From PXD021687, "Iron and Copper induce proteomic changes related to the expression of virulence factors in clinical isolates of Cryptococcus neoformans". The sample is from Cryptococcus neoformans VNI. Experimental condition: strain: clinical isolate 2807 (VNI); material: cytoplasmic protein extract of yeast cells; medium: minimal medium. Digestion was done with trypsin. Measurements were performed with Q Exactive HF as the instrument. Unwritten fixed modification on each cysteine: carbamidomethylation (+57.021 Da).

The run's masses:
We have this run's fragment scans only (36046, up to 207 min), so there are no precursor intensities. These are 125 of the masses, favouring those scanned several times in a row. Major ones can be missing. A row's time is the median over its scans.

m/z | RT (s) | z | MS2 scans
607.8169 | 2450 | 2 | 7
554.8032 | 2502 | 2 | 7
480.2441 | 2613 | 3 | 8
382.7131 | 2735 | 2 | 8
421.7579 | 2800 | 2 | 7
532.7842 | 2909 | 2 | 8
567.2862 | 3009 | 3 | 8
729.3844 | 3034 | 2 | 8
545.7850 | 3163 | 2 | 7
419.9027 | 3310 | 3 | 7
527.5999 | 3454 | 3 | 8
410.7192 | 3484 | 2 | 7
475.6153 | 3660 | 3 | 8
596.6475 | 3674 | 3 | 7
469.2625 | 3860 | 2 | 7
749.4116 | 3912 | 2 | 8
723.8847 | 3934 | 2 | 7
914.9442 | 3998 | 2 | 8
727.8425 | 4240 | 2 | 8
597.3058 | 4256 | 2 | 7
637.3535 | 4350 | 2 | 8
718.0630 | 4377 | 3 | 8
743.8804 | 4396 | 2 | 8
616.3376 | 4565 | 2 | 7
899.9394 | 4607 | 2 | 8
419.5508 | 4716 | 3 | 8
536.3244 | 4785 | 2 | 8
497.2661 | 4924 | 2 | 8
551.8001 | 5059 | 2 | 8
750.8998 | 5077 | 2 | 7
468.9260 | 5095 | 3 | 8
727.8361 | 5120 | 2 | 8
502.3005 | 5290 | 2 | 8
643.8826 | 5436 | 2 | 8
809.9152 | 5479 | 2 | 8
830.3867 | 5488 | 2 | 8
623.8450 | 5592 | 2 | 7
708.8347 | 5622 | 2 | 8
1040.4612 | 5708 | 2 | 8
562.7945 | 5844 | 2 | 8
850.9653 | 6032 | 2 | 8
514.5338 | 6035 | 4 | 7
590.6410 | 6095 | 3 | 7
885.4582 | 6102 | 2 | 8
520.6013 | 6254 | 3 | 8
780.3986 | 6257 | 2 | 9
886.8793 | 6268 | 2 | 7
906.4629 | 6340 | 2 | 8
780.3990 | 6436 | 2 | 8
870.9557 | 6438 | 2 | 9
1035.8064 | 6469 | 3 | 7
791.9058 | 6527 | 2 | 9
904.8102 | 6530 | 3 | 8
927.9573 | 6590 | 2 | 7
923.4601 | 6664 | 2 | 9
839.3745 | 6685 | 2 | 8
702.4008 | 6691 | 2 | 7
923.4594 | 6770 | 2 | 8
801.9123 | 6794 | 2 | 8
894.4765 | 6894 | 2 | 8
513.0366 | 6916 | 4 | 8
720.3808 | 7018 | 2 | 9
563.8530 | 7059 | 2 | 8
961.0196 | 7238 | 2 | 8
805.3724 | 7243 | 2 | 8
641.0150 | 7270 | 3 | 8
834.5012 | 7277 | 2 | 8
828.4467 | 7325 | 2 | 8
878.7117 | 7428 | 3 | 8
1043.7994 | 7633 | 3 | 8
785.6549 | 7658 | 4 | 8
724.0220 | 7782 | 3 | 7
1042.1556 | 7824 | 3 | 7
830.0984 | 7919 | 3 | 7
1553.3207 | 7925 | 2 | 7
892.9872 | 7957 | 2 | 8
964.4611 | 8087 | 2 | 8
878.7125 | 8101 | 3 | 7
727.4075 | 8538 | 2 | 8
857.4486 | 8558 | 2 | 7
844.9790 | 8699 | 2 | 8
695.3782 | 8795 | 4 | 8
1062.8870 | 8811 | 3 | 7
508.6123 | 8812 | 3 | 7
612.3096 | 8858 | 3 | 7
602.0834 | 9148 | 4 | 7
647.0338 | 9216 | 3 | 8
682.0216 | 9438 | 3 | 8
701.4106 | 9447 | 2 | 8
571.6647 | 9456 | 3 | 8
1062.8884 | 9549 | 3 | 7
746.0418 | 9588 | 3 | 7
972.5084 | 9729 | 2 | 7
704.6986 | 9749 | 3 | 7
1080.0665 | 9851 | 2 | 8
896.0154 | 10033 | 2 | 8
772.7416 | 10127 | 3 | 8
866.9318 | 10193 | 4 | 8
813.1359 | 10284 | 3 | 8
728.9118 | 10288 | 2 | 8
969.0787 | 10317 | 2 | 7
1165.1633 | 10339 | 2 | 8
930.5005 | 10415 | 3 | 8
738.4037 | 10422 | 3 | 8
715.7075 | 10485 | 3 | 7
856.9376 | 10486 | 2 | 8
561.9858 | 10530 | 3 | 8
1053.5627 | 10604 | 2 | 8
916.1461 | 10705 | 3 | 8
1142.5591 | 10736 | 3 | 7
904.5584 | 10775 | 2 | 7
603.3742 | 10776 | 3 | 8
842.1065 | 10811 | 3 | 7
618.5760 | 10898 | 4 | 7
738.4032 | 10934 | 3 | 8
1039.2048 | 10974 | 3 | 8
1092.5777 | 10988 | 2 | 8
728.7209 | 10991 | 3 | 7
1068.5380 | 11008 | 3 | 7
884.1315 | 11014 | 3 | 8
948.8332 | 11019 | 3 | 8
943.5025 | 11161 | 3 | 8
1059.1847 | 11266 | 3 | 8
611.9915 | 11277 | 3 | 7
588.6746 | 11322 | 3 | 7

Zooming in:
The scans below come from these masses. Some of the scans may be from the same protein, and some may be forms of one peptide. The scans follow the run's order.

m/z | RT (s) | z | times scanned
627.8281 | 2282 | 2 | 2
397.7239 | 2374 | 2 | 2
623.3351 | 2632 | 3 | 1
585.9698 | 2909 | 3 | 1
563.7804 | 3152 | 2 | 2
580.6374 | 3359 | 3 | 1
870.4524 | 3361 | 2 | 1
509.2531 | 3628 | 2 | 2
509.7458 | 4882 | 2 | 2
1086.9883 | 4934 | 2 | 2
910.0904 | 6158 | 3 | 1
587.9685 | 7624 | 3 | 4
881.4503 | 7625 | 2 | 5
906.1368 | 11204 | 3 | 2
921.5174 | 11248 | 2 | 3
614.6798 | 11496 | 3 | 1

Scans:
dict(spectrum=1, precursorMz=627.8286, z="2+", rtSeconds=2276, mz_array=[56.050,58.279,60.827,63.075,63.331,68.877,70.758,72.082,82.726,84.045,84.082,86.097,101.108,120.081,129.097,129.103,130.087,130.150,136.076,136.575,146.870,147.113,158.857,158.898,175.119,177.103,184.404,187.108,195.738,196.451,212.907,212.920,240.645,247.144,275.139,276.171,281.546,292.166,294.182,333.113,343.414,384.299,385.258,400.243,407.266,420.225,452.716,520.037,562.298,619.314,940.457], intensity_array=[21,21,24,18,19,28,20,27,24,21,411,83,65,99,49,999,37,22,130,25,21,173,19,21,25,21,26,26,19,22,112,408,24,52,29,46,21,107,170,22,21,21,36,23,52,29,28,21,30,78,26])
Annotation: 147.113 = y1 +K | 294.182 = y2 +F | 407.266 = y3 +L | 292.166 = b2 +KY | 420.225 = b4 +GA | 129.103 = y1-H2O | 130.087 = y1-NH3 | 276.171 = y2-H2O | 275.139 = b2-NH3 | 101.108 = a1 | 619.314 = parent-NH3++ | 84.045 = E-H2O immonium | 84.082 = K-NH3 immonium | 86.097 = L/I immonium | 120.081 = F immonium | 136.076 = Y immonium
Putative peptide: KYGAANNELFK (high)
From: ATP synthase subunit gamma (CNAG_02485, J9VRV1)

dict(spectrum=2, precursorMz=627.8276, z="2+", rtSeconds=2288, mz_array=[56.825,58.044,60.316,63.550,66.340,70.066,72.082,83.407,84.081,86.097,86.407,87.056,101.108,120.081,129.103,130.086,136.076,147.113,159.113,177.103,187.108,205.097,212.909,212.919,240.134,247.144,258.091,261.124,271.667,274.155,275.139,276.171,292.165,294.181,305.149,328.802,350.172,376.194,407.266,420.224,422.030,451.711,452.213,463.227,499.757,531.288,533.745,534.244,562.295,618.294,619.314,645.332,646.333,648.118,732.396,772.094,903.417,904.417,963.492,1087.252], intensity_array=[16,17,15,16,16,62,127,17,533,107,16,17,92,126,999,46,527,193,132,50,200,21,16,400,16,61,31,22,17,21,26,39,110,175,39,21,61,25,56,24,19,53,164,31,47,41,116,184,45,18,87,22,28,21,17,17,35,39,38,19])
The same precursor as scan 1 and at about the same time. Shared peaks include scan 1's b2, b4, y1, y2 and y3.
Annotation: 147.113 = y1 +K | 294.181 = y2 +F | 407.266 = y3 +L | 963.492 = y9 | 292.165 = b2 +KY | 420.224 = b4 +GA | 129.103 = y1-H2O | 130.086 = y1-NH3 | 276.171 = y2-H2O | 274.155 = b2-H2O | 275.139 = b2-NH3 | 101.108 = a1 | 619.314 = parent-NH3++ | 84.081 = K-NH3 immonium | 86.097 = L/I immonium | 87.056 = N immonium | 120.081 = F immonium | 136.076 = Y immonium
Putative peptide: KYGAANNELFK (high)
From: ATP synthase subunit gamma (CNAG_02485, J9VRV1)

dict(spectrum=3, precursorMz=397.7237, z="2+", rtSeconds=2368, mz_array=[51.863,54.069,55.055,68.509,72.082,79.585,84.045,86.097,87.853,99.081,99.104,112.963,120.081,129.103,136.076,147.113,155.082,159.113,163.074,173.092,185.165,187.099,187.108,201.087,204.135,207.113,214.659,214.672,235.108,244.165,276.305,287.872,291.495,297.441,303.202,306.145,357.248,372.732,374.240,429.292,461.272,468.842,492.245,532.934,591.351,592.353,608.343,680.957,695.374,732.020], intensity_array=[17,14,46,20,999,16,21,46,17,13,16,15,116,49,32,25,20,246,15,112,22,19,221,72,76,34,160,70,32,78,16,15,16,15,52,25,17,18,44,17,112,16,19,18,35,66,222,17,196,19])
Annotation: 147.113 = y1 +K | 204.135 = y2 +G | 303.202 = y3 +V | 374.240 = y4 +A | 461.272 = y5 +S | 608.343 = y6 +F | 695.374 = y7 +S | 187.108 = b2 +VS | 492.245 = b5 +FSA | 129.103 = y1-H2O | 159.113 = a2 | 207.113 = int SF-CO | 235.108 = int SF | 306.145 = int FSA | 72.082 = V immonium | 120.081 = F immonium
Putative peptide: VSFSAVGK (high)
From: ATP synthase subunit gamma (CNAG_02485, J9VRV1)

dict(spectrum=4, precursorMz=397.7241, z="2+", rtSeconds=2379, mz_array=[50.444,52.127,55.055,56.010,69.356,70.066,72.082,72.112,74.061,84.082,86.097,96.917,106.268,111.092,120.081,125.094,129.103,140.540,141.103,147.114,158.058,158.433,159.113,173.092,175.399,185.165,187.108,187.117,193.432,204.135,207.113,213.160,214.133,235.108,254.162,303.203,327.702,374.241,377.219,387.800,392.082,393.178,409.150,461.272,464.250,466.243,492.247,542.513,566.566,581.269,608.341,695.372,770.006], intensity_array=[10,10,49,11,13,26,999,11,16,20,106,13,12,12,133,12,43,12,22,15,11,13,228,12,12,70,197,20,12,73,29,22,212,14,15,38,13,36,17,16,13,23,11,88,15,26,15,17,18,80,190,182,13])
The same precursor as scan 3 and at about the same time. Recurring here: that scan's b5, y1, y2, y3, y4, y5, y6 and y7.
Annotation: 147.114 = y1 +K | 204.135 = y2 +G | 303.203 = y3 +V | 374.241 = y4 +A | 461.272 = y5 +S | 608.341 = y6 +F | 695.372 = y7 +S | 187.108 = b2 +VS | 492.247 = b5 +FSA | 129.103 = y1-H2O | 159.113 = a2 | 464.250 = a5 | 207.113 = int SF-CO | 235.108 = int SF | 393.178 = int SFSA | 72.082 = V immonium | 84.082 = K-NH3 immonium | 120.081 = F immonium
Putative peptide: VSFSAVGK (high)
From: ATP synthase subunit gamma (CNAG_02485, J9VRV1)

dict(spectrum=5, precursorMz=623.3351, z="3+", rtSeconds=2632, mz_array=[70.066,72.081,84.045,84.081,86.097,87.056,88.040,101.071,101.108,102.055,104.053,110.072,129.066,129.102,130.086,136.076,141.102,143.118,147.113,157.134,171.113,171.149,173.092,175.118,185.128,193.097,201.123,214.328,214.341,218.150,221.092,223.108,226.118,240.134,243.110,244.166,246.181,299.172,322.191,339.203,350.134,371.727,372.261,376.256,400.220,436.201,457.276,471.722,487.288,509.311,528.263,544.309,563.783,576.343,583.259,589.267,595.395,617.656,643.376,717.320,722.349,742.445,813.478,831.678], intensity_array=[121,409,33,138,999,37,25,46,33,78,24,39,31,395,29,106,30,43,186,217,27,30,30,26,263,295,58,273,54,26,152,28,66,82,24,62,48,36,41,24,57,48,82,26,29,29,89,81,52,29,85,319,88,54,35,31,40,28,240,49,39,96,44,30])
Annotation: 147.113 = y1 +K | 244.166 = y2 +P | 372.261 = y3 +K | 487.288 = y4 +D | 544.309 = y5 +G | 643.376 = y6 +V | 322.191 = y6++ | 742.445 = y7 +V | 371.727 = y7++ | 813.478 = y8 +A | 576.343 = y12++ | 589.267 = b5 | 717.320 = b6 +Q | 436.201 = b8++ +PG | 471.722 = b9++ +A | 528.263 = b10++ +L | 563.783 = b11++ +A | 129.102 = y1-H2O | 130.086 = y1-NH3 | 240.134 = b2-H2O | 101.108 = a1 | 617.656 = parent-NH3+++ | 129.066 = int GA | 143.118 = int AV-CO | 157.134 = int AL-CO | 171.113 = int AV | 185.128 = int AL | 226.118 = int QP | 339.203 = int PGAL | 400.220 = int VGDK | 509.311 = int PGALAV | 70.066 = P immonium | 72.081 = V immonium | 84.045 = E-H2O immonium | 84.081 = K-NH3 immonium | 86.097 = L/I immonium | 88.040 = D immonium | 101.071 = Q immonium | 102.055 = E immonium | 104.053 = M immonium
Putative peptide: KEMAEQPGALAVVGDKPK (high)
From: ATP synthase subunit gamma (CNAG_02485, J9VRV1)

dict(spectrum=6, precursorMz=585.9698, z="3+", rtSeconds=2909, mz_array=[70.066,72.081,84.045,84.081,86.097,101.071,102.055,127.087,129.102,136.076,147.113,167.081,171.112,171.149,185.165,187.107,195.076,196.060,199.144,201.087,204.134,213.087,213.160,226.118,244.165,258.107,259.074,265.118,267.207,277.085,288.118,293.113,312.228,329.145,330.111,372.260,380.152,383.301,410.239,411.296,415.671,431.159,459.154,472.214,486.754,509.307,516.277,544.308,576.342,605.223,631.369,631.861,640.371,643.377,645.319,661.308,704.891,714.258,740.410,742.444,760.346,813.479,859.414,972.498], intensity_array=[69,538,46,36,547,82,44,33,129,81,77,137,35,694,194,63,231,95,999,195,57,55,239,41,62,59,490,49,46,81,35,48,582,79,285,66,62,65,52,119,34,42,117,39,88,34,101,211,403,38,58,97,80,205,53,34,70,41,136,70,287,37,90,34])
Compared with scan 5, the neutral mass is about 112.10 Da lighter. Recurring here: scan 5's y1, y2, y3, y5, y6, y7, y8 and y12++. Shifted by that mass: scan 5's b6 to 605.223 (b5 here).
Annotation: 147.113 = y1 +K | 244.165 = y2 +P | 372.260 = y3 +K | 544.308 = y5 +GD | 643.377 = y6 +V | 742.444 = y7 +V | 813.479 = y8 +A | 576.342 = y12++ | 640.371 = y13++ +Q | 704.891 = y14++ +E | 740.410 = y15++ +A | 277.085 = b2 +EM[Oxidation] | 605.223 = b5 +AEQ | 129.102 = y1-H2O | 631.369 = y13-H2O++ | 631.861 = y13-NH3++ | 213.087 = b2-CH4SO | 259.074 = b2-H2O | 330.111 = b3-H2O | 459.154 = b4-H2O | 102.055 = a1 | 171.112 = int AV | 171.149 = int VV-CO | 199.144 = int VV | 201.087 = int AE | 226.118 = int QP | 258.107 = int EQ | 329.145 = int AEQ | 410.239 = int PGALA | 509.307 = int PGALAV | 70.066 = P immonium | 72.081 = V immonium | 84.045 = E-H2O immonium | 84.081 = K-NH3 immonium | 86.097 = L/I immonium | 101.071 = Q immonium
Putative peptide: EM[Oxidation]AEQPGALAVVGDKPK (high)
From: ATP synthase subunit gamma (CNAG_02485, J9VRV1)

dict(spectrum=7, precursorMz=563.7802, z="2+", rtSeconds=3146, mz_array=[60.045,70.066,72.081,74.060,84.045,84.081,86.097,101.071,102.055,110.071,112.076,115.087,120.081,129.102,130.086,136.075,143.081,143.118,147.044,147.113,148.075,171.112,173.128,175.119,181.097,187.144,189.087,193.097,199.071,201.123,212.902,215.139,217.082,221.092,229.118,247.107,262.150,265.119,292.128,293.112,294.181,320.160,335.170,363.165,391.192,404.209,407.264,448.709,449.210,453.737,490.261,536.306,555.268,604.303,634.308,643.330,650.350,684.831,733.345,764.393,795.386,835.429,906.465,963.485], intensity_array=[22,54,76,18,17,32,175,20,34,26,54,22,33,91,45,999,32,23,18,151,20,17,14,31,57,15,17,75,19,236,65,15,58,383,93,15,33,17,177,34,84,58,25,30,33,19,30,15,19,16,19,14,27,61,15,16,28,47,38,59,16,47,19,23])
Relative to scan 2, the neutral mass is about 128.09 Da lighter. Shared peaks include scan 2's y1, y2, y3 and y9. Shifted by that mass: scan 2's b4 to 292.128 (b3 here).
Annotation: 147.113 = y1 +K | 294.181 = y2 +F | 407.264 = y3 +L | 536.306 = y4 +E | 650.350 = y5 +N | 764.393 = y6 +N | 835.429 = y7 +A | 906.465 = y8 +A | 453.737 = y8++ | 963.485 = y9 +G | 221.092 = b2 +YG | 292.128 = b3 +A | 363.165 = b4 +A | 129.102 = y1-H2O | 130.086 = y1-NH3 | 193.097 = a2 | 335.170 = a4 | 555.268 = parent-NH3++ | 115.087 = int AA-CO | 143.081 = int AA | 84.045 = E-H2O immonium | 84.081 = K-NH3 immonium | 86.097 = L/I immonium | 102.055 = E immonium | 120.081 = F immonium | 136.075 = Y immonium
Putative peptide: YGAANNELFK (high)
From: ATP synthase subunit gamma (CNAG_02485, J9VRV1)

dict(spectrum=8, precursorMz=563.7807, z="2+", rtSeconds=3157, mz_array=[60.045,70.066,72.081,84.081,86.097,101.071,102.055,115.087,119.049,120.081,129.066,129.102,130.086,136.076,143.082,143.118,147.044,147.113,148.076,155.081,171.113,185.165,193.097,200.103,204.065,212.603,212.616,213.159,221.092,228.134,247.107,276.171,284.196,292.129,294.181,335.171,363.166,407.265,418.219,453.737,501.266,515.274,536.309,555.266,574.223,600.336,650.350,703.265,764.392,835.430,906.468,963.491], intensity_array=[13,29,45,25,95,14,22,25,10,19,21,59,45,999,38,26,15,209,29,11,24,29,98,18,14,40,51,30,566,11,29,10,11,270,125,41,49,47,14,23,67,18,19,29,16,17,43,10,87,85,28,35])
Same precursor as scan 7 and at about the same time. Shared peaks include that scan's y3, y4, y5, y6, y7, y8, y8++ and y9.
Annotation: 147.113 = y1 +K | 294.181 = y2 +F | 407.265 = y3 +L | 536.309 = y4 +E | 650.350 = y5 +N | 764.392 = y6 +N | 835.430 = y7 +A | 418.219 = y7++ | 906.468 = y8 +A | 453.737 = y8++ | 963.491 = y9 +G | 221.092 = b2 +YG | 292.129 = b3 +A | 363.166 = b4 +A | 129.102 = y1-H2O | 130.086 = y1-NH3 | 276.171 = y2-H2O | 574.223 = b6-NH3 | 703.265 = b7-NH3 | 193.097 = a2 | 335.171 = a4 | 555.266 = parent-NH3++ | 101.071 = int GA-CO | 115.087 = int AA-CO | 129.066 = int GA | 143.082 = int AA | 200.103 = int GAA | 84.081 = K-NH3 immonium | 86.097 = L/I immonium | 102.055 = E immonium | 120.081 = F immonium | 136.076 = Y immonium
Putative peptide: YGAANNELFK (high)
From: ATP synthase subunit gamma (CNAG_02485, J9VRV1)

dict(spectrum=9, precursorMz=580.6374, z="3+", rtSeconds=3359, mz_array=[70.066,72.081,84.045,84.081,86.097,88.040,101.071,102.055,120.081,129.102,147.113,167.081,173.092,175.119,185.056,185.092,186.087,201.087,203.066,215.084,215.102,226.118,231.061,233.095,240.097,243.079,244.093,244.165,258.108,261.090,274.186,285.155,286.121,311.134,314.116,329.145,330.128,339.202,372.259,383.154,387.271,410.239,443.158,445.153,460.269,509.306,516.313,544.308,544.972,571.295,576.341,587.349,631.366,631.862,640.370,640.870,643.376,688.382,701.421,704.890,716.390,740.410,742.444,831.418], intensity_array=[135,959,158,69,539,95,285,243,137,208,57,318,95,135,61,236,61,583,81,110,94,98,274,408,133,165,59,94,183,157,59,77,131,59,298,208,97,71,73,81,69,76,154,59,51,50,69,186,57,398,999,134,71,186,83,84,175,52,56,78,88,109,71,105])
Compared with scan 6, the neutral mass is about 16.00 Da lighter. Recurring here: scan 6's y3, y5, y6, y7, y12++, y13++, y14++ and y15++. Shifted by that mass: scan 6's b2 to 261.090.
Annotation: 147.113 = y1 +K | 244.165 = y2 +P | 372.259 = y3 +K | 544.308 = y5 +GD | 643.376 = y6 +V | 742.444 = y7 +V | 576.341 = y12++ | 640.370 = y13++ +Q | 704.890 = y14++ +E | 740.410 = y15++ +A | 261.090 = b2 +EM | 129.102 = y1-H2O | 631.366 = y13-H2O++ | 631.862 = y13-NH3++ | 243.079 = b2-H2O | 314.116 = b3-H2O | 443.158 = b4-H2O | 102.055 = a1 | 233.095 = a2 | 173.092 = int AE-CO | 201.087 = int AE | 226.118 = int QP | 240.097 = int EQ-H2O | 258.108 = int EQ | 311.134 = int AEQ-H2O | 329.145 = int AEQ | 339.202 = int PGAL | 410.239 = int PGALA | 509.306 = int PGALAV | 70.066 = P immonium | 72.081 = V immonium | 84.045 = E-H2O immonium | 84.081 = K-NH3 immonium | 86.097 = L/I immonium | 88.040 = D immonium | 101.071 = Q immonium | 640.870 = y13++ M+1
Putative peptide: EMAEQPGALAVVGDKPK (high)
From: ATP synthase subunit gamma (CNAG_02485, J9VRV1)

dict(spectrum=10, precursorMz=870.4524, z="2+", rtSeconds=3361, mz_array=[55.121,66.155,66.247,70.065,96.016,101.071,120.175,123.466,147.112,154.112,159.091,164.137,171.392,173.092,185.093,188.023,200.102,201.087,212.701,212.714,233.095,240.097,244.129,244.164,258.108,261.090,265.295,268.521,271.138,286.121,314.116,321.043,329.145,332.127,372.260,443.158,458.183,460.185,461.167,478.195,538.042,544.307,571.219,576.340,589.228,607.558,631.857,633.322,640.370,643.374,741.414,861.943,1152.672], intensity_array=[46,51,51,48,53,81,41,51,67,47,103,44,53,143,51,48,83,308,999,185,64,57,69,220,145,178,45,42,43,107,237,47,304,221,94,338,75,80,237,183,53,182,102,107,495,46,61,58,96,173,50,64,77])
Same neutral mass as scan 9, at another charge and at about the same time. Shared peaks include that scan's b2, y1, y2, y3, y5, y6, y12++ and y13++.
Annotation: 147.112 = y1 +K | 244.164 = y2 +P | 372.260 = y3 +K | 544.307 = y5 +GD | 643.374 = y6 +V | 576.340 = y12++ | 640.370 = y13++ +Q | 261.090 = b2 +EM | 332.127 = b3 +A | 461.167 = b4 +E | 589.228 = b5 +Q | 631.857 = y13-NH3++ | 314.116 = b3-H2O | 443.158 = b4-H2O | 571.219 = b5-H2O | 233.095 = a2 | 861.943 = parent-NH3++ | 173.092 = int AE-CO | 201.087 = int AE | 240.097 = int EQ-H2O | 244.129 = int DK | 258.108 = int EQ | 329.145 = int AEQ | 460.185 = int MAEQ | 70.065 = P immonium | 101.071 = Q immonium
Putative peptide: EMAEQPGALAVVGDKPK (high)
From: ATP synthase subunit gamma (CNAG_02485, J9VRV1)

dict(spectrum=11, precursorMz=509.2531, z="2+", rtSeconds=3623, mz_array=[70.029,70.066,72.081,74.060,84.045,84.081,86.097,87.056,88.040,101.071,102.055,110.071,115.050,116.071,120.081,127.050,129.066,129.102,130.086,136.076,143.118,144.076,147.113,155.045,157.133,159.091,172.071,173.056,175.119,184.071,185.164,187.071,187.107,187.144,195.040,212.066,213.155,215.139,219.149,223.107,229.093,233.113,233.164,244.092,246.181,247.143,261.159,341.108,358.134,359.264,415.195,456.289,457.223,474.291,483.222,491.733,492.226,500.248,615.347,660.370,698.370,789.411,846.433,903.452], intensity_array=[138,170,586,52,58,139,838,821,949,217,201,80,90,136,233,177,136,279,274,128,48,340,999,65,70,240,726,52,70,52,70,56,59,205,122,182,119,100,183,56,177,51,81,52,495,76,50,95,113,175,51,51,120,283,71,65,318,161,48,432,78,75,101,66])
Annotation: 147.113 = y1 +K | 246.181 = y2 +V | 359.264 = y3 +I | 474.291 = y4 +D | 660.370 = y5 +W | 789.411 = y6 +E | 846.433 = y7 +G | 903.452 = y8 +G | 172.071 = b2 +NG | 229.093 = b3 +G | 358.134 = b4 +E | 129.102 = y1-H2O | 130.086 = y1-NH3 | 155.045 = b2-NH3 | 212.066 = b3-NH3 | 341.108 = b4-NH3 | 87.056 = a1 | 144.076 = a2 | 500.248 = parent-H2O++ | 115.050 = int GG | 187.071 = int GE | 244.092 = int GGE | 415.195 = int WDI | 72.081 = V immonium | 84.045 = E-H2O immonium | 84.081 = K-NH3 immonium | 86.097 = L/I immonium | 88.040 = D immonium | 102.055 = E immonium | 159.091 = W immonium
Putative peptide: NGGEWDIVK (high)
From: ATP synthase subunit gamma (CNAG_02485, J9VRV1)

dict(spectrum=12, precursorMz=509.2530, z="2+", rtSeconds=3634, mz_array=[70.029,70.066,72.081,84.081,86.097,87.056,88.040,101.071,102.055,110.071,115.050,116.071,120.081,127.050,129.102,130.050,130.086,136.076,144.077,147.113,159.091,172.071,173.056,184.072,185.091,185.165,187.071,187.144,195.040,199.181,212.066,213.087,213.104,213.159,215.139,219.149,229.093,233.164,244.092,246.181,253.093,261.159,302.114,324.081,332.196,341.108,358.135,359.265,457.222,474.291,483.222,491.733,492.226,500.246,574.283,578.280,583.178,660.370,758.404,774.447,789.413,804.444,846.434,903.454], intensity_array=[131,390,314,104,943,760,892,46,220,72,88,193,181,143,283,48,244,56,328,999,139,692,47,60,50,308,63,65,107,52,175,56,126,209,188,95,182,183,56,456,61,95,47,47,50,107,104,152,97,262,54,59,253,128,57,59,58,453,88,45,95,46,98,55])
Same precursor as scan 11 and at about the same time. Recurring here: scan 11's y1, y2, y3, y4, y5, y6, y7 and y8.
Annotation: 147.113 = y1 +K | 246.181 = y2 +V | 359.265 = y3 +I | 474.291 = y4 +D | 660.370 = y5 +W | 789.413 = y6 +E | 846.434 = y7 +G | 903.454 = y8 +G | 172.071 = b2 +NG | 229.093 = b3 +G | 358.135 = b4 +E | 129.102 = y1-H2O | 130.086 = y1-NH3 | 212.066 = b3-NH3 | 341.108 = b4-NH3 | 87.056 = a1 | 144.077 = a2 | 500.246 = parent-H2O++ | 115.050 = int GG | 185.165 = int IV-CO | 187.071 = int GE | 213.159 = int IV | 244.092 = int GGE | 302.114 = int WD | 72.081 = V immonium | 84.081 = K-NH3 immonium | 86.097 = L/I immonium | 88.040 = D immonium | 102.055 = E immonium | 159.091 = W immonium
Putative peptide: NGGEWDIVK (high)
From: ATP synthase subunit gamma (CNAG_02485, J9VRV1)

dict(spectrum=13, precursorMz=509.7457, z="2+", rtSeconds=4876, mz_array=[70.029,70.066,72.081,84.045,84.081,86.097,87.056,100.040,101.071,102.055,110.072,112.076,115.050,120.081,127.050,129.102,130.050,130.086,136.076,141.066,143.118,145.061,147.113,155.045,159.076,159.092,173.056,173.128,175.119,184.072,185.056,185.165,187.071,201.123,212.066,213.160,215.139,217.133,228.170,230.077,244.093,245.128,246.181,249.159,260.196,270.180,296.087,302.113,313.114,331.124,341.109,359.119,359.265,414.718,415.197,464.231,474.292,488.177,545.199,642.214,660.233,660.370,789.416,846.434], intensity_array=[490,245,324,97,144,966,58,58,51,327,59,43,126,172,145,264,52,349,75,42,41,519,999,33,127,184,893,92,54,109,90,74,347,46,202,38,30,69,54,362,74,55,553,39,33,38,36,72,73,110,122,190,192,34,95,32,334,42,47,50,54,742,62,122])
Against scan 11, this peptide measures about 0.99 Da heavier. Shared peaks include that scan's y1, y2, y3, y4, y5, y6 and y7. Shifted by that mass: scan 11's b2 to 173.056, b3 to 230.077, b4 to 359.119.
Annotation: 147.113 = y1 +K | 246.181 = y2 +V | 359.265 = y3 +I | 474.292 = y4 +D | 660.370 = y5 +W | 789.416 = y6 +E | 846.434 = y7 +G | 173.056 = b2 +N[Deamidated]G | 230.077 = b3 +G | 359.119 = b4 +E | 545.199 = b5 +W | 129.102 = y1-H2O | 130.086 = y1-NH3 | 228.170 = y2-H2O | 414.718 = y7-H2O++ | 155.045 = b2-H2O | 212.066 = b3-H2O | 341.109 = b4-H2O | 642.214 = b6-H2O | 145.061 = a2 | 331.124 = a4 | 87.056 = int GG-CO | 115.050 = int GG | 159.076 = int GE-CO | 185.165 = int IV-CO | 187.071 = int GE | 213.160 = int IV | 244.093 = int GGE | 302.113 = int WD | 415.197 = int WDI | 488.177 = int GEWD | 72.081 = V immonium | 84.045 = E-H2O immonium | 84.081 = K-NH3 immonium | 86.097 = L/I immonium | 102.055 = E immonium | 159.092 = W immonium
Putative peptide: N[Deamidated]GGEWDIVK (high)
From: ATP synthase subunit gamma (CNAG_02485, J9VRV1)

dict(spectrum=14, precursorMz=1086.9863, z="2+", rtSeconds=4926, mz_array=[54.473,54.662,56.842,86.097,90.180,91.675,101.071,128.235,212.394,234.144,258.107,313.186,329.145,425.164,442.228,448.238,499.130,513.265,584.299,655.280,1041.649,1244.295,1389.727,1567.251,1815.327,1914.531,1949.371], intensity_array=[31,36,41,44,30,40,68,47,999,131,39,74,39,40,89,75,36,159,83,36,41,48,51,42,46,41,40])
Annotation: 234.144 = y2 +SK | 448.238 = y4 +DV | 313.186 = b3 +ALQ | 442.228 = b4 +E | 513.265 = b5 +A | 584.299 = b6 +A | 329.145 = int QEA | 86.097 = L/I immonium | 101.071 = Q immonium
Putative peptide: ALQEAAGFQQYEMEEDVSK (fairly high)
From: ATP synthase subunit gamma (CNAG_02485, J9VRV1)

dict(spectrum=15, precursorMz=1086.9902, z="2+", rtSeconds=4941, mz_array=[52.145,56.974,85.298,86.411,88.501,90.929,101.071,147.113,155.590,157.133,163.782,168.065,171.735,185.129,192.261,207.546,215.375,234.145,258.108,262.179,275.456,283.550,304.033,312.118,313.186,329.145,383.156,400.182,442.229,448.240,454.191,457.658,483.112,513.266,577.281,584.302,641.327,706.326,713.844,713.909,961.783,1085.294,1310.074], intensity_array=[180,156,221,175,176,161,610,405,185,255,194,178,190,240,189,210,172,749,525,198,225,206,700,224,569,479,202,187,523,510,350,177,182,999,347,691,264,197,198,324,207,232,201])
The same precursor as scan 14 and at about the same time. Shared peaks include scan 14's b3, b4, b5, b6, y2 and y4.
Annotation: 147.113 = y1 +K | 234.145 = y2 +S | 448.240 = y4 +DV | 577.281 = y5 +E | 706.326 = y6 +E | 185.129 = b2 +AL | 313.186 = b3 +Q | 442.229 = b4 +E | 513.266 = b5 +A | 584.302 = b6 +A | 641.327 = b7 +G | 157.133 = a2 | 258.108 = int QE | 329.145 = int QEA | 400.182 = int QEAA | 101.071 = Q immonium
Putative peptide: ALQEAAGFQQYEMEEDVSK (high)
From: ATP synthase subunit gamma (CNAG_02485, J9VRV1)

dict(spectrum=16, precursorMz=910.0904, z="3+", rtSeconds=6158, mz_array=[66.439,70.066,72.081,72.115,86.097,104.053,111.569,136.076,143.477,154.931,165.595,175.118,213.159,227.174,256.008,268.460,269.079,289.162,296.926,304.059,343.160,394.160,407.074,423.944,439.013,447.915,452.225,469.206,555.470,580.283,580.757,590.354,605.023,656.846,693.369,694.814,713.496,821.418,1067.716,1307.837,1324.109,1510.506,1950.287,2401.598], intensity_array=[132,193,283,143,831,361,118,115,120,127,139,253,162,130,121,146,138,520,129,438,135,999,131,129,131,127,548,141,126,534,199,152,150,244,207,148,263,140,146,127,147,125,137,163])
Annotation: 175.118 = y1 +R | 289.162 = y2 +N | 452.225 = y3 +Y | 580.283 = y4 +Q | 693.369 = y5 +L | 821.418 = y6 +Q | 580.757 = b11++ | 694.814 = b13++ +LD | 343.160 = b6-H2O++ | 86.097 = L/I immonium | 104.053 = M immonium | 136.076 = Y immonium
Putative peptide: RTAMENASNNALDMMGSLQLQYNR (fairly high)
From: ATP synthase subunit gamma (CNAG_02485, J9VRV1)

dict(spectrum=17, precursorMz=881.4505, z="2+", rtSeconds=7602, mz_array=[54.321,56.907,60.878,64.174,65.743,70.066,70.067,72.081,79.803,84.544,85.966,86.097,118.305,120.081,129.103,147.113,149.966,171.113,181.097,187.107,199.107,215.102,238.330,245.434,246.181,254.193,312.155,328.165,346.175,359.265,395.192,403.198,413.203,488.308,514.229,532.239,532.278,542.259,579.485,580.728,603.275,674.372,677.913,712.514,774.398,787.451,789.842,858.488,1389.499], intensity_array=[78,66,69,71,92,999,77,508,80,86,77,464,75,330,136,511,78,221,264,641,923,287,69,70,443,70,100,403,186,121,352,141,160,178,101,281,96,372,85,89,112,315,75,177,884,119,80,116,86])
Annotation: 147.113 = y1 +K | 246.181 = y2 +V | 359.265 = y3 +I | 488.308 = y4 +E | 674.372 = y6 +AD | 787.451 = y7 +I | 858.488 = y8 +A | 774.398 = y15++ | 215.102 = b2 +DV | 312.155 = b3 +P | 413.203 = b4 +T | 129.103 = y1-H2O | 395.192 = b4-H2O | 542.259 = b5-H2O | 187.107 = a2 | 171.113 = int PT-CO | 181.097 = int PT-H2O | 199.107 = int PT | 328.165 = int PTF-H2O | 346.175 = int PTF | 403.198 = int PTFG | 532.239 = int PTFGE | 603.275 = int PTFGEA | 70.066 = P immonium | 72.081 = V immonium | 86.097 = L/I immonium | 120.081 = F immonium
Putative peptide: DVPTFGEASAIADEIVK (high)
From: ATP synthase subunit gamma (CNAG_02485, J9VRV1)

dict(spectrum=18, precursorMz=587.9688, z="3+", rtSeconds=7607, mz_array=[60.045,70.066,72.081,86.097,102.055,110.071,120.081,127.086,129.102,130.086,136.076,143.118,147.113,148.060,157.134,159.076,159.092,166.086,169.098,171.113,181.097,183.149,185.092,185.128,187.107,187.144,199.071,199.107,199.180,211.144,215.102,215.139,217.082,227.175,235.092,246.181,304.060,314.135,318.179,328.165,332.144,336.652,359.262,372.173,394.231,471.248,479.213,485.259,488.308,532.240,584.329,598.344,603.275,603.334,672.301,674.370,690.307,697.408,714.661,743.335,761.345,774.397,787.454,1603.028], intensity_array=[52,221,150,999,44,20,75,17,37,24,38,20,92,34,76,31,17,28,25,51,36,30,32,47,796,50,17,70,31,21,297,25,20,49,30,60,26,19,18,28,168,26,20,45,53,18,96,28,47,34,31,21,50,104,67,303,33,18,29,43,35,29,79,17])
Same neutral mass as scan 17, in a different charge state and at about the same time. Recurring here: that scan's b2, y1, y2, y3, y4, y6, y7 and y15++.
Annotation: 147.113 = y1 +K | 246.181 = y2 +V | 359.262 = y3 +I | 488.308 = y4 +E | 603.334 = y5 +D | 674.370 = y6 +A | 787.454 = y7 +I | 394.231 = y7++ | 774.397 = y15++ | 215.102 = b2 +DV | 129.102 = y1-H2O | 130.086 = y1-NH3 | 187.107 = a2 | 157.134 = int AI-CO | 159.076 = int AS | 171.113 = int PT-CO | 181.097 = int PT-H2O | 185.128 = int AI | 199.107 = int PT | 532.240 = int PTFGE | 603.275 = int PTFGEA | 60.045 = S immonium | 70.066 = P immonium | 72.081 = V immonium | 86.097 = L/I immonium | 102.055 = E immonium | 120.081 = F immonium
Putative peptide: DVPTFGEASAIADEIVK (high)
From: ATP synthase subunit gamma (CNAG_02485, J9VRV1)

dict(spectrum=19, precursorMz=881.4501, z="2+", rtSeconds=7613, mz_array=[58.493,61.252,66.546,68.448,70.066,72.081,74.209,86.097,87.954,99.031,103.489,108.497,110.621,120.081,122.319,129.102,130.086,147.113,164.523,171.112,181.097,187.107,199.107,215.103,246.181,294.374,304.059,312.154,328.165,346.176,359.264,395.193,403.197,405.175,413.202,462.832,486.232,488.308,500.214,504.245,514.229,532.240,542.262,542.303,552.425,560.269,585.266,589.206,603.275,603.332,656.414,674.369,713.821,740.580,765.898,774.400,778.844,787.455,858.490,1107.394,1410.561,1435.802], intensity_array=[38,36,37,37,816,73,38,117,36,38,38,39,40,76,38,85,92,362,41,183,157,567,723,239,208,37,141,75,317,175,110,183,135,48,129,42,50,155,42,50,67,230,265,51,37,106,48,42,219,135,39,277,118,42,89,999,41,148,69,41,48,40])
Same precursor as scan 17 and at about the same time. Recurring here: scan 17's y1, y2, y3, y4, y6, y7, y8 and y15++.
Annotation: 147.113 = y1 +K | 246.181 = y2 +V | 359.264 = y3 +I | 488.308 = y4 +E | 603.332 = y5 +D | 674.369 = y6 +A | 787.455 = y7 +I | 858.490 = y8 +A | 774.400 = y15++ | 215.103 = b2 +DV | 312.154 = b3 +P | 413.202 = b4 +T | 560.269 = b5 +F | 129.102 = y1-H2O | 130.086 = y1-NH3 | 395.193 = b4-H2O | 542.262 = b5-H2O | 187.107 = a2 | 171.112 = int PT-CO | 181.097 = int PT-H2O | 199.107 = int PT | 328.165 = int PTF-H2O | 346.176 = int PTF | 403.197 = int PTFG | 405.175 = int FGEA | 532.240 = int PTFGE | 603.275 = int PTFGEA | 70.066 = P immonium | 72.081 = V immonium | 86.097 = L/I immonium | 120.081 = F immonium
Putative peptide: DVPTFGEASAIADEIVK (high)
From: ATP synthase subunit gamma (CNAG_02485, J9VRV1)

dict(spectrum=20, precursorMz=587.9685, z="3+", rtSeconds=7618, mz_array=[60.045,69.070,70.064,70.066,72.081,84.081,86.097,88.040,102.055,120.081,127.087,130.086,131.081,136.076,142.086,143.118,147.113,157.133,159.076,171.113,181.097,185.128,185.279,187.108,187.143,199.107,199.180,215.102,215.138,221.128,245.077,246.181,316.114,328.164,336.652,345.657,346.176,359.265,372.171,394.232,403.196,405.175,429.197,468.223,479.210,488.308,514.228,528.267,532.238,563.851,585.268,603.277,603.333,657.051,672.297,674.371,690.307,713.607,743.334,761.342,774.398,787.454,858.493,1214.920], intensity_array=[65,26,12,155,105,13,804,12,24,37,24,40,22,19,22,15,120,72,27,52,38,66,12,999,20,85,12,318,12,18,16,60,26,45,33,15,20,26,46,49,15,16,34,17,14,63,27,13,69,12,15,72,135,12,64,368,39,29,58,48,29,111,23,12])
The same precursor as scan 18 and at about the same time. The peaks in common include that scan's y2, y3, y4, y5, y6, y7, y7++ and y15++.
Annotation: 147.113 = y1 +K | 246.181 = y2 +V | 359.265 = y3 +I | 488.308 = y4 +E | 603.333 = y5 +D | 674.371 = y6 +A | 787.454 = y7 +I | 394.232 = y7++ | 858.493 = y8 +A | 774.398 = y15++ | 215.102 = b2 +DV | 130.086 = y1-NH3 | 88.040 = a1 | 187.108 = a2 | 131.081 = int AS-CO | 157.133 = int AI-CO | 159.076 = int AS | 171.113 = int PT-CO | 181.097 = int PT-H2O | 185.128 = int AI | 199.107 = int PT | 245.077 = int DE | 316.114 = int ADE | 328.164 = int PTF-H2O | 346.176 = int PTF | 403.196 = int PTFG | 405.175 = int FGEA | 429.197 = int IADE | 532.238 = int PTFGE | 603.277 = int PTFGEA | 60.045 = S immonium | 70.066 = P immonium | 72.081 = V immonium | 84.081 = K-NH3 immonium | 86.097 = L/I immonium | 102.055 = E immonium | 120.081 = F immonium
Putative peptide: DVPTFGEASAIADEIVK (high)
From: ATP synthase subunit gamma (CNAG_02485, J9VRV1)

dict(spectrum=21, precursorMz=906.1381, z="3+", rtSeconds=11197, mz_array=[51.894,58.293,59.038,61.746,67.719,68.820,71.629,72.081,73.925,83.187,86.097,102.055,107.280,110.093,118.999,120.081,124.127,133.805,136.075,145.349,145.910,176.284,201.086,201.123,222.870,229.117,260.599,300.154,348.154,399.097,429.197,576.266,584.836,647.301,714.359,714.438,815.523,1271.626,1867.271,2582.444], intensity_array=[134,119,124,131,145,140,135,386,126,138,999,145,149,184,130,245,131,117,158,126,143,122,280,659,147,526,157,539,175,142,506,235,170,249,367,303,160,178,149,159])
Annotation: 229.117 = b2 +DL | 300.154 = b3 +A | 429.197 = b4 +E | 576.266 = b5 +F | 647.301 = b6 +A | 201.123 = a2 | 201.086 = int AE | 348.154 = int AEF | 72.081 = V immonium | 86.097 = L/I immonium | 102.055 = E immonium | 120.081 = F immonium | 136.075 = Y immonium
Putative peptide: DLAEFALANAIYTALVEGHAAEISAR (low)
From: ATP synthase subunit gamma (CNAG_02485, J9VRV1), if the peptide is right

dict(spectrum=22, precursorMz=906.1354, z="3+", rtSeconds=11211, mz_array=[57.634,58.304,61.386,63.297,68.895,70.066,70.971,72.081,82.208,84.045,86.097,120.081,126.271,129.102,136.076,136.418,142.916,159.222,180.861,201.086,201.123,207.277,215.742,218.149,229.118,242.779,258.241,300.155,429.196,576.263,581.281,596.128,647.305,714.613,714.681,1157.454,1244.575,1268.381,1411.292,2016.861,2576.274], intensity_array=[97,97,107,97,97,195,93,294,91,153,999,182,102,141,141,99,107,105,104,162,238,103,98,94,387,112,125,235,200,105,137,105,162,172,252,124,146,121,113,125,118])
Annotation: 229.118 = b2 +DL | 300.155 = b3 +A | 429.196 = b4 +E | 576.263 = b5 +F | 647.305 = b6 +A | 201.123 = a2 | 201.086 = int AE | 72.081 = V immonium | 84.045 = E-H2O immonium | 86.097 = L/I immonium | 120.081 = F immonium | 136.076 = Y immonium
Putative peptide: DLAEFALANAIYTALVEGHAAEISAR (low)
From: ATP synthase subunit gamma (CNAG_02485, J9VRV1), if the peptide is right

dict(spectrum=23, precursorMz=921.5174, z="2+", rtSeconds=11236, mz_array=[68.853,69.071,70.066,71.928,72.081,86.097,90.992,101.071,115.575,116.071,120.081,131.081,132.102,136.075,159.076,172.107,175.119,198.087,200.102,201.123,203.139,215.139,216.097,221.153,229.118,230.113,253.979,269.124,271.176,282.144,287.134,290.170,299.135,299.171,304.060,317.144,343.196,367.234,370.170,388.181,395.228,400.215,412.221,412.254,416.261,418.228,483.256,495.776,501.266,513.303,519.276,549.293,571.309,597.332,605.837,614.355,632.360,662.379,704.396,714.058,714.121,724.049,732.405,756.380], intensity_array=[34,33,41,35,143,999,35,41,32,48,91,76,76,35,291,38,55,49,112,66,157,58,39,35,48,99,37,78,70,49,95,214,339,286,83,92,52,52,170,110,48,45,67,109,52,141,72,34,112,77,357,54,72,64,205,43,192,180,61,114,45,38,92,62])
Annotation: 132.102 = y1 +L | 203.139 = y2 +A | 290.170 = y3 +S | 418.228 = y5 +GA | 519.276 = y6 +T | 632.360 = y7 +I | 200.102 = b2 +QA | 299.171 = b3 +V | 412.254 = b4 +I | 513.303 = b5 +T | 756.380 = b7 +NE | 343.196 = y4-H2O | 400.215 = y5-H2O | 501.266 = y6-H2O | 614.355 = y7-H2O | 282.144 = b3-NH3 | 395.228 = b4-NH3 | 101.071 = a1 | 172.107 = a2 | 271.176 = a3 | 131.081 = int TG-CO | 159.076 = int TG | 198.087 = int TN-H2O | 201.123 = int ID-CO | 215.139 = int IT | 216.097 = int TN | 229.118 = int ID | 230.113 = int TGA | 287.134 = int GASA | 317.144 = int TGAS | 72.081 = V immonium | 86.097 = L/I immonium
Putative peptide: QAVITNELIDIITGASAL (high)
From: ATP synthase subunit gamma (CNAG_02485, J9VRV1)

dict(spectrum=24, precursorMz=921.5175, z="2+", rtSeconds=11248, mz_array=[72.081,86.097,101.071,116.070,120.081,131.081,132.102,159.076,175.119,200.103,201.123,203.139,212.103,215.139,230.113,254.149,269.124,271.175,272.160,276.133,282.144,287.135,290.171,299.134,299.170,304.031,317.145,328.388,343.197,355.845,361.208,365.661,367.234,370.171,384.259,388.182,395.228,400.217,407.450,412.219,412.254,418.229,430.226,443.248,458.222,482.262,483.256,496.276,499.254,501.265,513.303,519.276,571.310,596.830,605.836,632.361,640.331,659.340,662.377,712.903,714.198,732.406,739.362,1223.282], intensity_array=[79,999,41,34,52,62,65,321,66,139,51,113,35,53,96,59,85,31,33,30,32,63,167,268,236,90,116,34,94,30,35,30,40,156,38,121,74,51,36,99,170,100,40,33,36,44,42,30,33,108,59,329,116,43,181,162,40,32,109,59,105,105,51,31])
Same precursor as scan 23 and at about the same time. Shared peaks include that scan's b4, b5, y1, y2, y3, y5, y6 and y7.
Annotation: 132.102 = y1 +L | 203.139 = y2 +A | 290.171 = y3 +S | 361.208 = y4 +A | 418.229 = y5 +G | 519.276 = y6 +T | 632.361 = y7 +I | 200.103 = b2 +QA | 299.170 = b3 +V | 412.254 = b4 +I | 513.303 = b5 +T | 272.160 = y3-H2O | 343.197 = y4-H2O | 400.217 = y5-H2O | 501.265 = y6-H2O | 282.144 = b3-NH3 | 395.228 = b4-NH3 | 496.276 = b5-NH3 | 739.362 = b7-NH3 | 101.071 = a1 | 271.175 = a3 | 384.259 = a4 | 131.081 = int TG-CO | 159.076 = int TG | 212.103 = int TGA-H2O | 215.139 = int IT | 230.113 = int TGA | 287.135 = int GASA | 317.145 = int TGAS | 443.248 = int DIIT | 458.222 = int ITNE | 72.081 = V immonium | 86.097 = L/I immonium
Putative peptide: QAVITNELIDIITGASAL (high)
From: ATP synthase subunit gamma (CNAG_02485, J9VRV1)

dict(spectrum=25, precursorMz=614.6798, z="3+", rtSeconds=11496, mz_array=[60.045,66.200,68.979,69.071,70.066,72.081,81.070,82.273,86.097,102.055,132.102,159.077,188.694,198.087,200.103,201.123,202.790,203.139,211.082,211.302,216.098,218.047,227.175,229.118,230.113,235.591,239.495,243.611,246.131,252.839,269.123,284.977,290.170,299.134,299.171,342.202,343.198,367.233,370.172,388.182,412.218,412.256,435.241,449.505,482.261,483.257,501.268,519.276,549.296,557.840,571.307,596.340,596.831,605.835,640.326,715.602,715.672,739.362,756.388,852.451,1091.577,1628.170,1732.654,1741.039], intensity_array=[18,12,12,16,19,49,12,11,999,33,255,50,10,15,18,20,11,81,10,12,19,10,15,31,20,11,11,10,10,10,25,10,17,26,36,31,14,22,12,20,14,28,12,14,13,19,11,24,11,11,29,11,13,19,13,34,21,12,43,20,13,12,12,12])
Same neutral mass as scan 23, in a different charge state, but 4 min later. Recurring here: scan 23's b2, b3, b4, b7, y1, y2, y3 and y6.
Annotation: 132.102 = y1 +L | 203.139 = y2 +A | 290.170 = y3 +S | 519.276 = y6 +TGA | 200.103 = b2 +QA | 299.171 = b3 +V | 412.256 = b4 +I | 756.388 = b7 +TNE | 343.198 = y4-H2O | 501.268 = y6-H2O | 739.362 = b7-NH3 | 852.451 = b8-NH3 | 159.077 = int TG | 198.087 = int TN-H2O | 201.123 = int ID-CO | 216.098 = int TN | 227.175 = int LI | 229.118 = int ID | 230.113 = int TGA | 342.202 = int LID | 60.045 = S immonium | 72.081 = V immonium | 86.097 = L/I immonium | 102.055 = E immonium
Putative peptide: QAVITNELIDIITGASAL (fairly high)
From: ATP synthase subunit gamma (CNAG_02485, J9VRV1)

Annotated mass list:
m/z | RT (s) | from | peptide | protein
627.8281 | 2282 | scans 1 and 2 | KYGAANNELFK | ATP synthase subunit gamma (J9VRV1)
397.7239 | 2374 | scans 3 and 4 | VSFSAVGK | ATP synthase subunit gamma (J9VRV1)
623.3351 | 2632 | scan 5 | KEMAEQPGALAVVGDKPK | ATP synthase subunit gamma (J9VRV1)
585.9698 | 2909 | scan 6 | EM[Oxidation]AEQPGALAVVGDKPK | ATP synthase subunit gamma (J9VRV1)
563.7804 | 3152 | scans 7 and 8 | YGAANNELFK | ATP synthase subunit gamma (J9VRV1)
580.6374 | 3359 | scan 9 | EMAEQPGALAVVGDKPK | ATP synthase subunit gamma (J9VRV1)
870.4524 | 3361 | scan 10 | EMAEQPGALAVVGDKPK | ATP synthase subunit gamma (J9VRV1)
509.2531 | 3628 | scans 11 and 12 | NGGEWDIVK | ATP synthase subunit gamma (J9VRV1)
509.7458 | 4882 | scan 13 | N[Deamidated]GGEWDIVK | ATP synthase subunit gamma (J9VRV1)
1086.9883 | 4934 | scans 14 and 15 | ALQEAAGFQQYEMEEDVSK | ATP synthase subunit gamma (J9VRV1)
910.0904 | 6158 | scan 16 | RTAMENASNNALDMMGSLQLQYNR | ATP synthase subunit gamma (J9VRV1)
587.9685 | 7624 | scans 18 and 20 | DVPTFGEASAIADEIVK | ATP synthase subunit gamma (J9VRV1)
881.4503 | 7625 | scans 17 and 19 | DVPTFGEASAIADEIVK | ATP synthase subunit gamma (J9VRV1)
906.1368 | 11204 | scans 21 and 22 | DLAEFALANAIYTALVEGHAAEISAR (uncertain) | ATP synthase subunit gamma (J9VRV1), if the peptide is right
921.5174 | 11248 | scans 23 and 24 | QAVITNELIDIITGASAL | ATP synthase subunit gamma (J9VRV1)
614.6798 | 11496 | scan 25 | QAVITNELIDIITGASAL | ATP synthase subunit gamma (J9VRV1)

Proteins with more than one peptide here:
- Scans 1, 2, 3, 4, 5, 6, 7, 8, 9, 10, 11, 12, 13, 14, 15, 16, 17, 18, 19, 20, 23, 24 and 25: 10 peptides of ATP synthase subunit gamma (CNAG_02485, J9VRV1). These scans cover residues 66-76, 113-130, 143-176, 200-218, 245-268 and 271-288 of its 288 residues. Scans 21 and 22 may belong here too.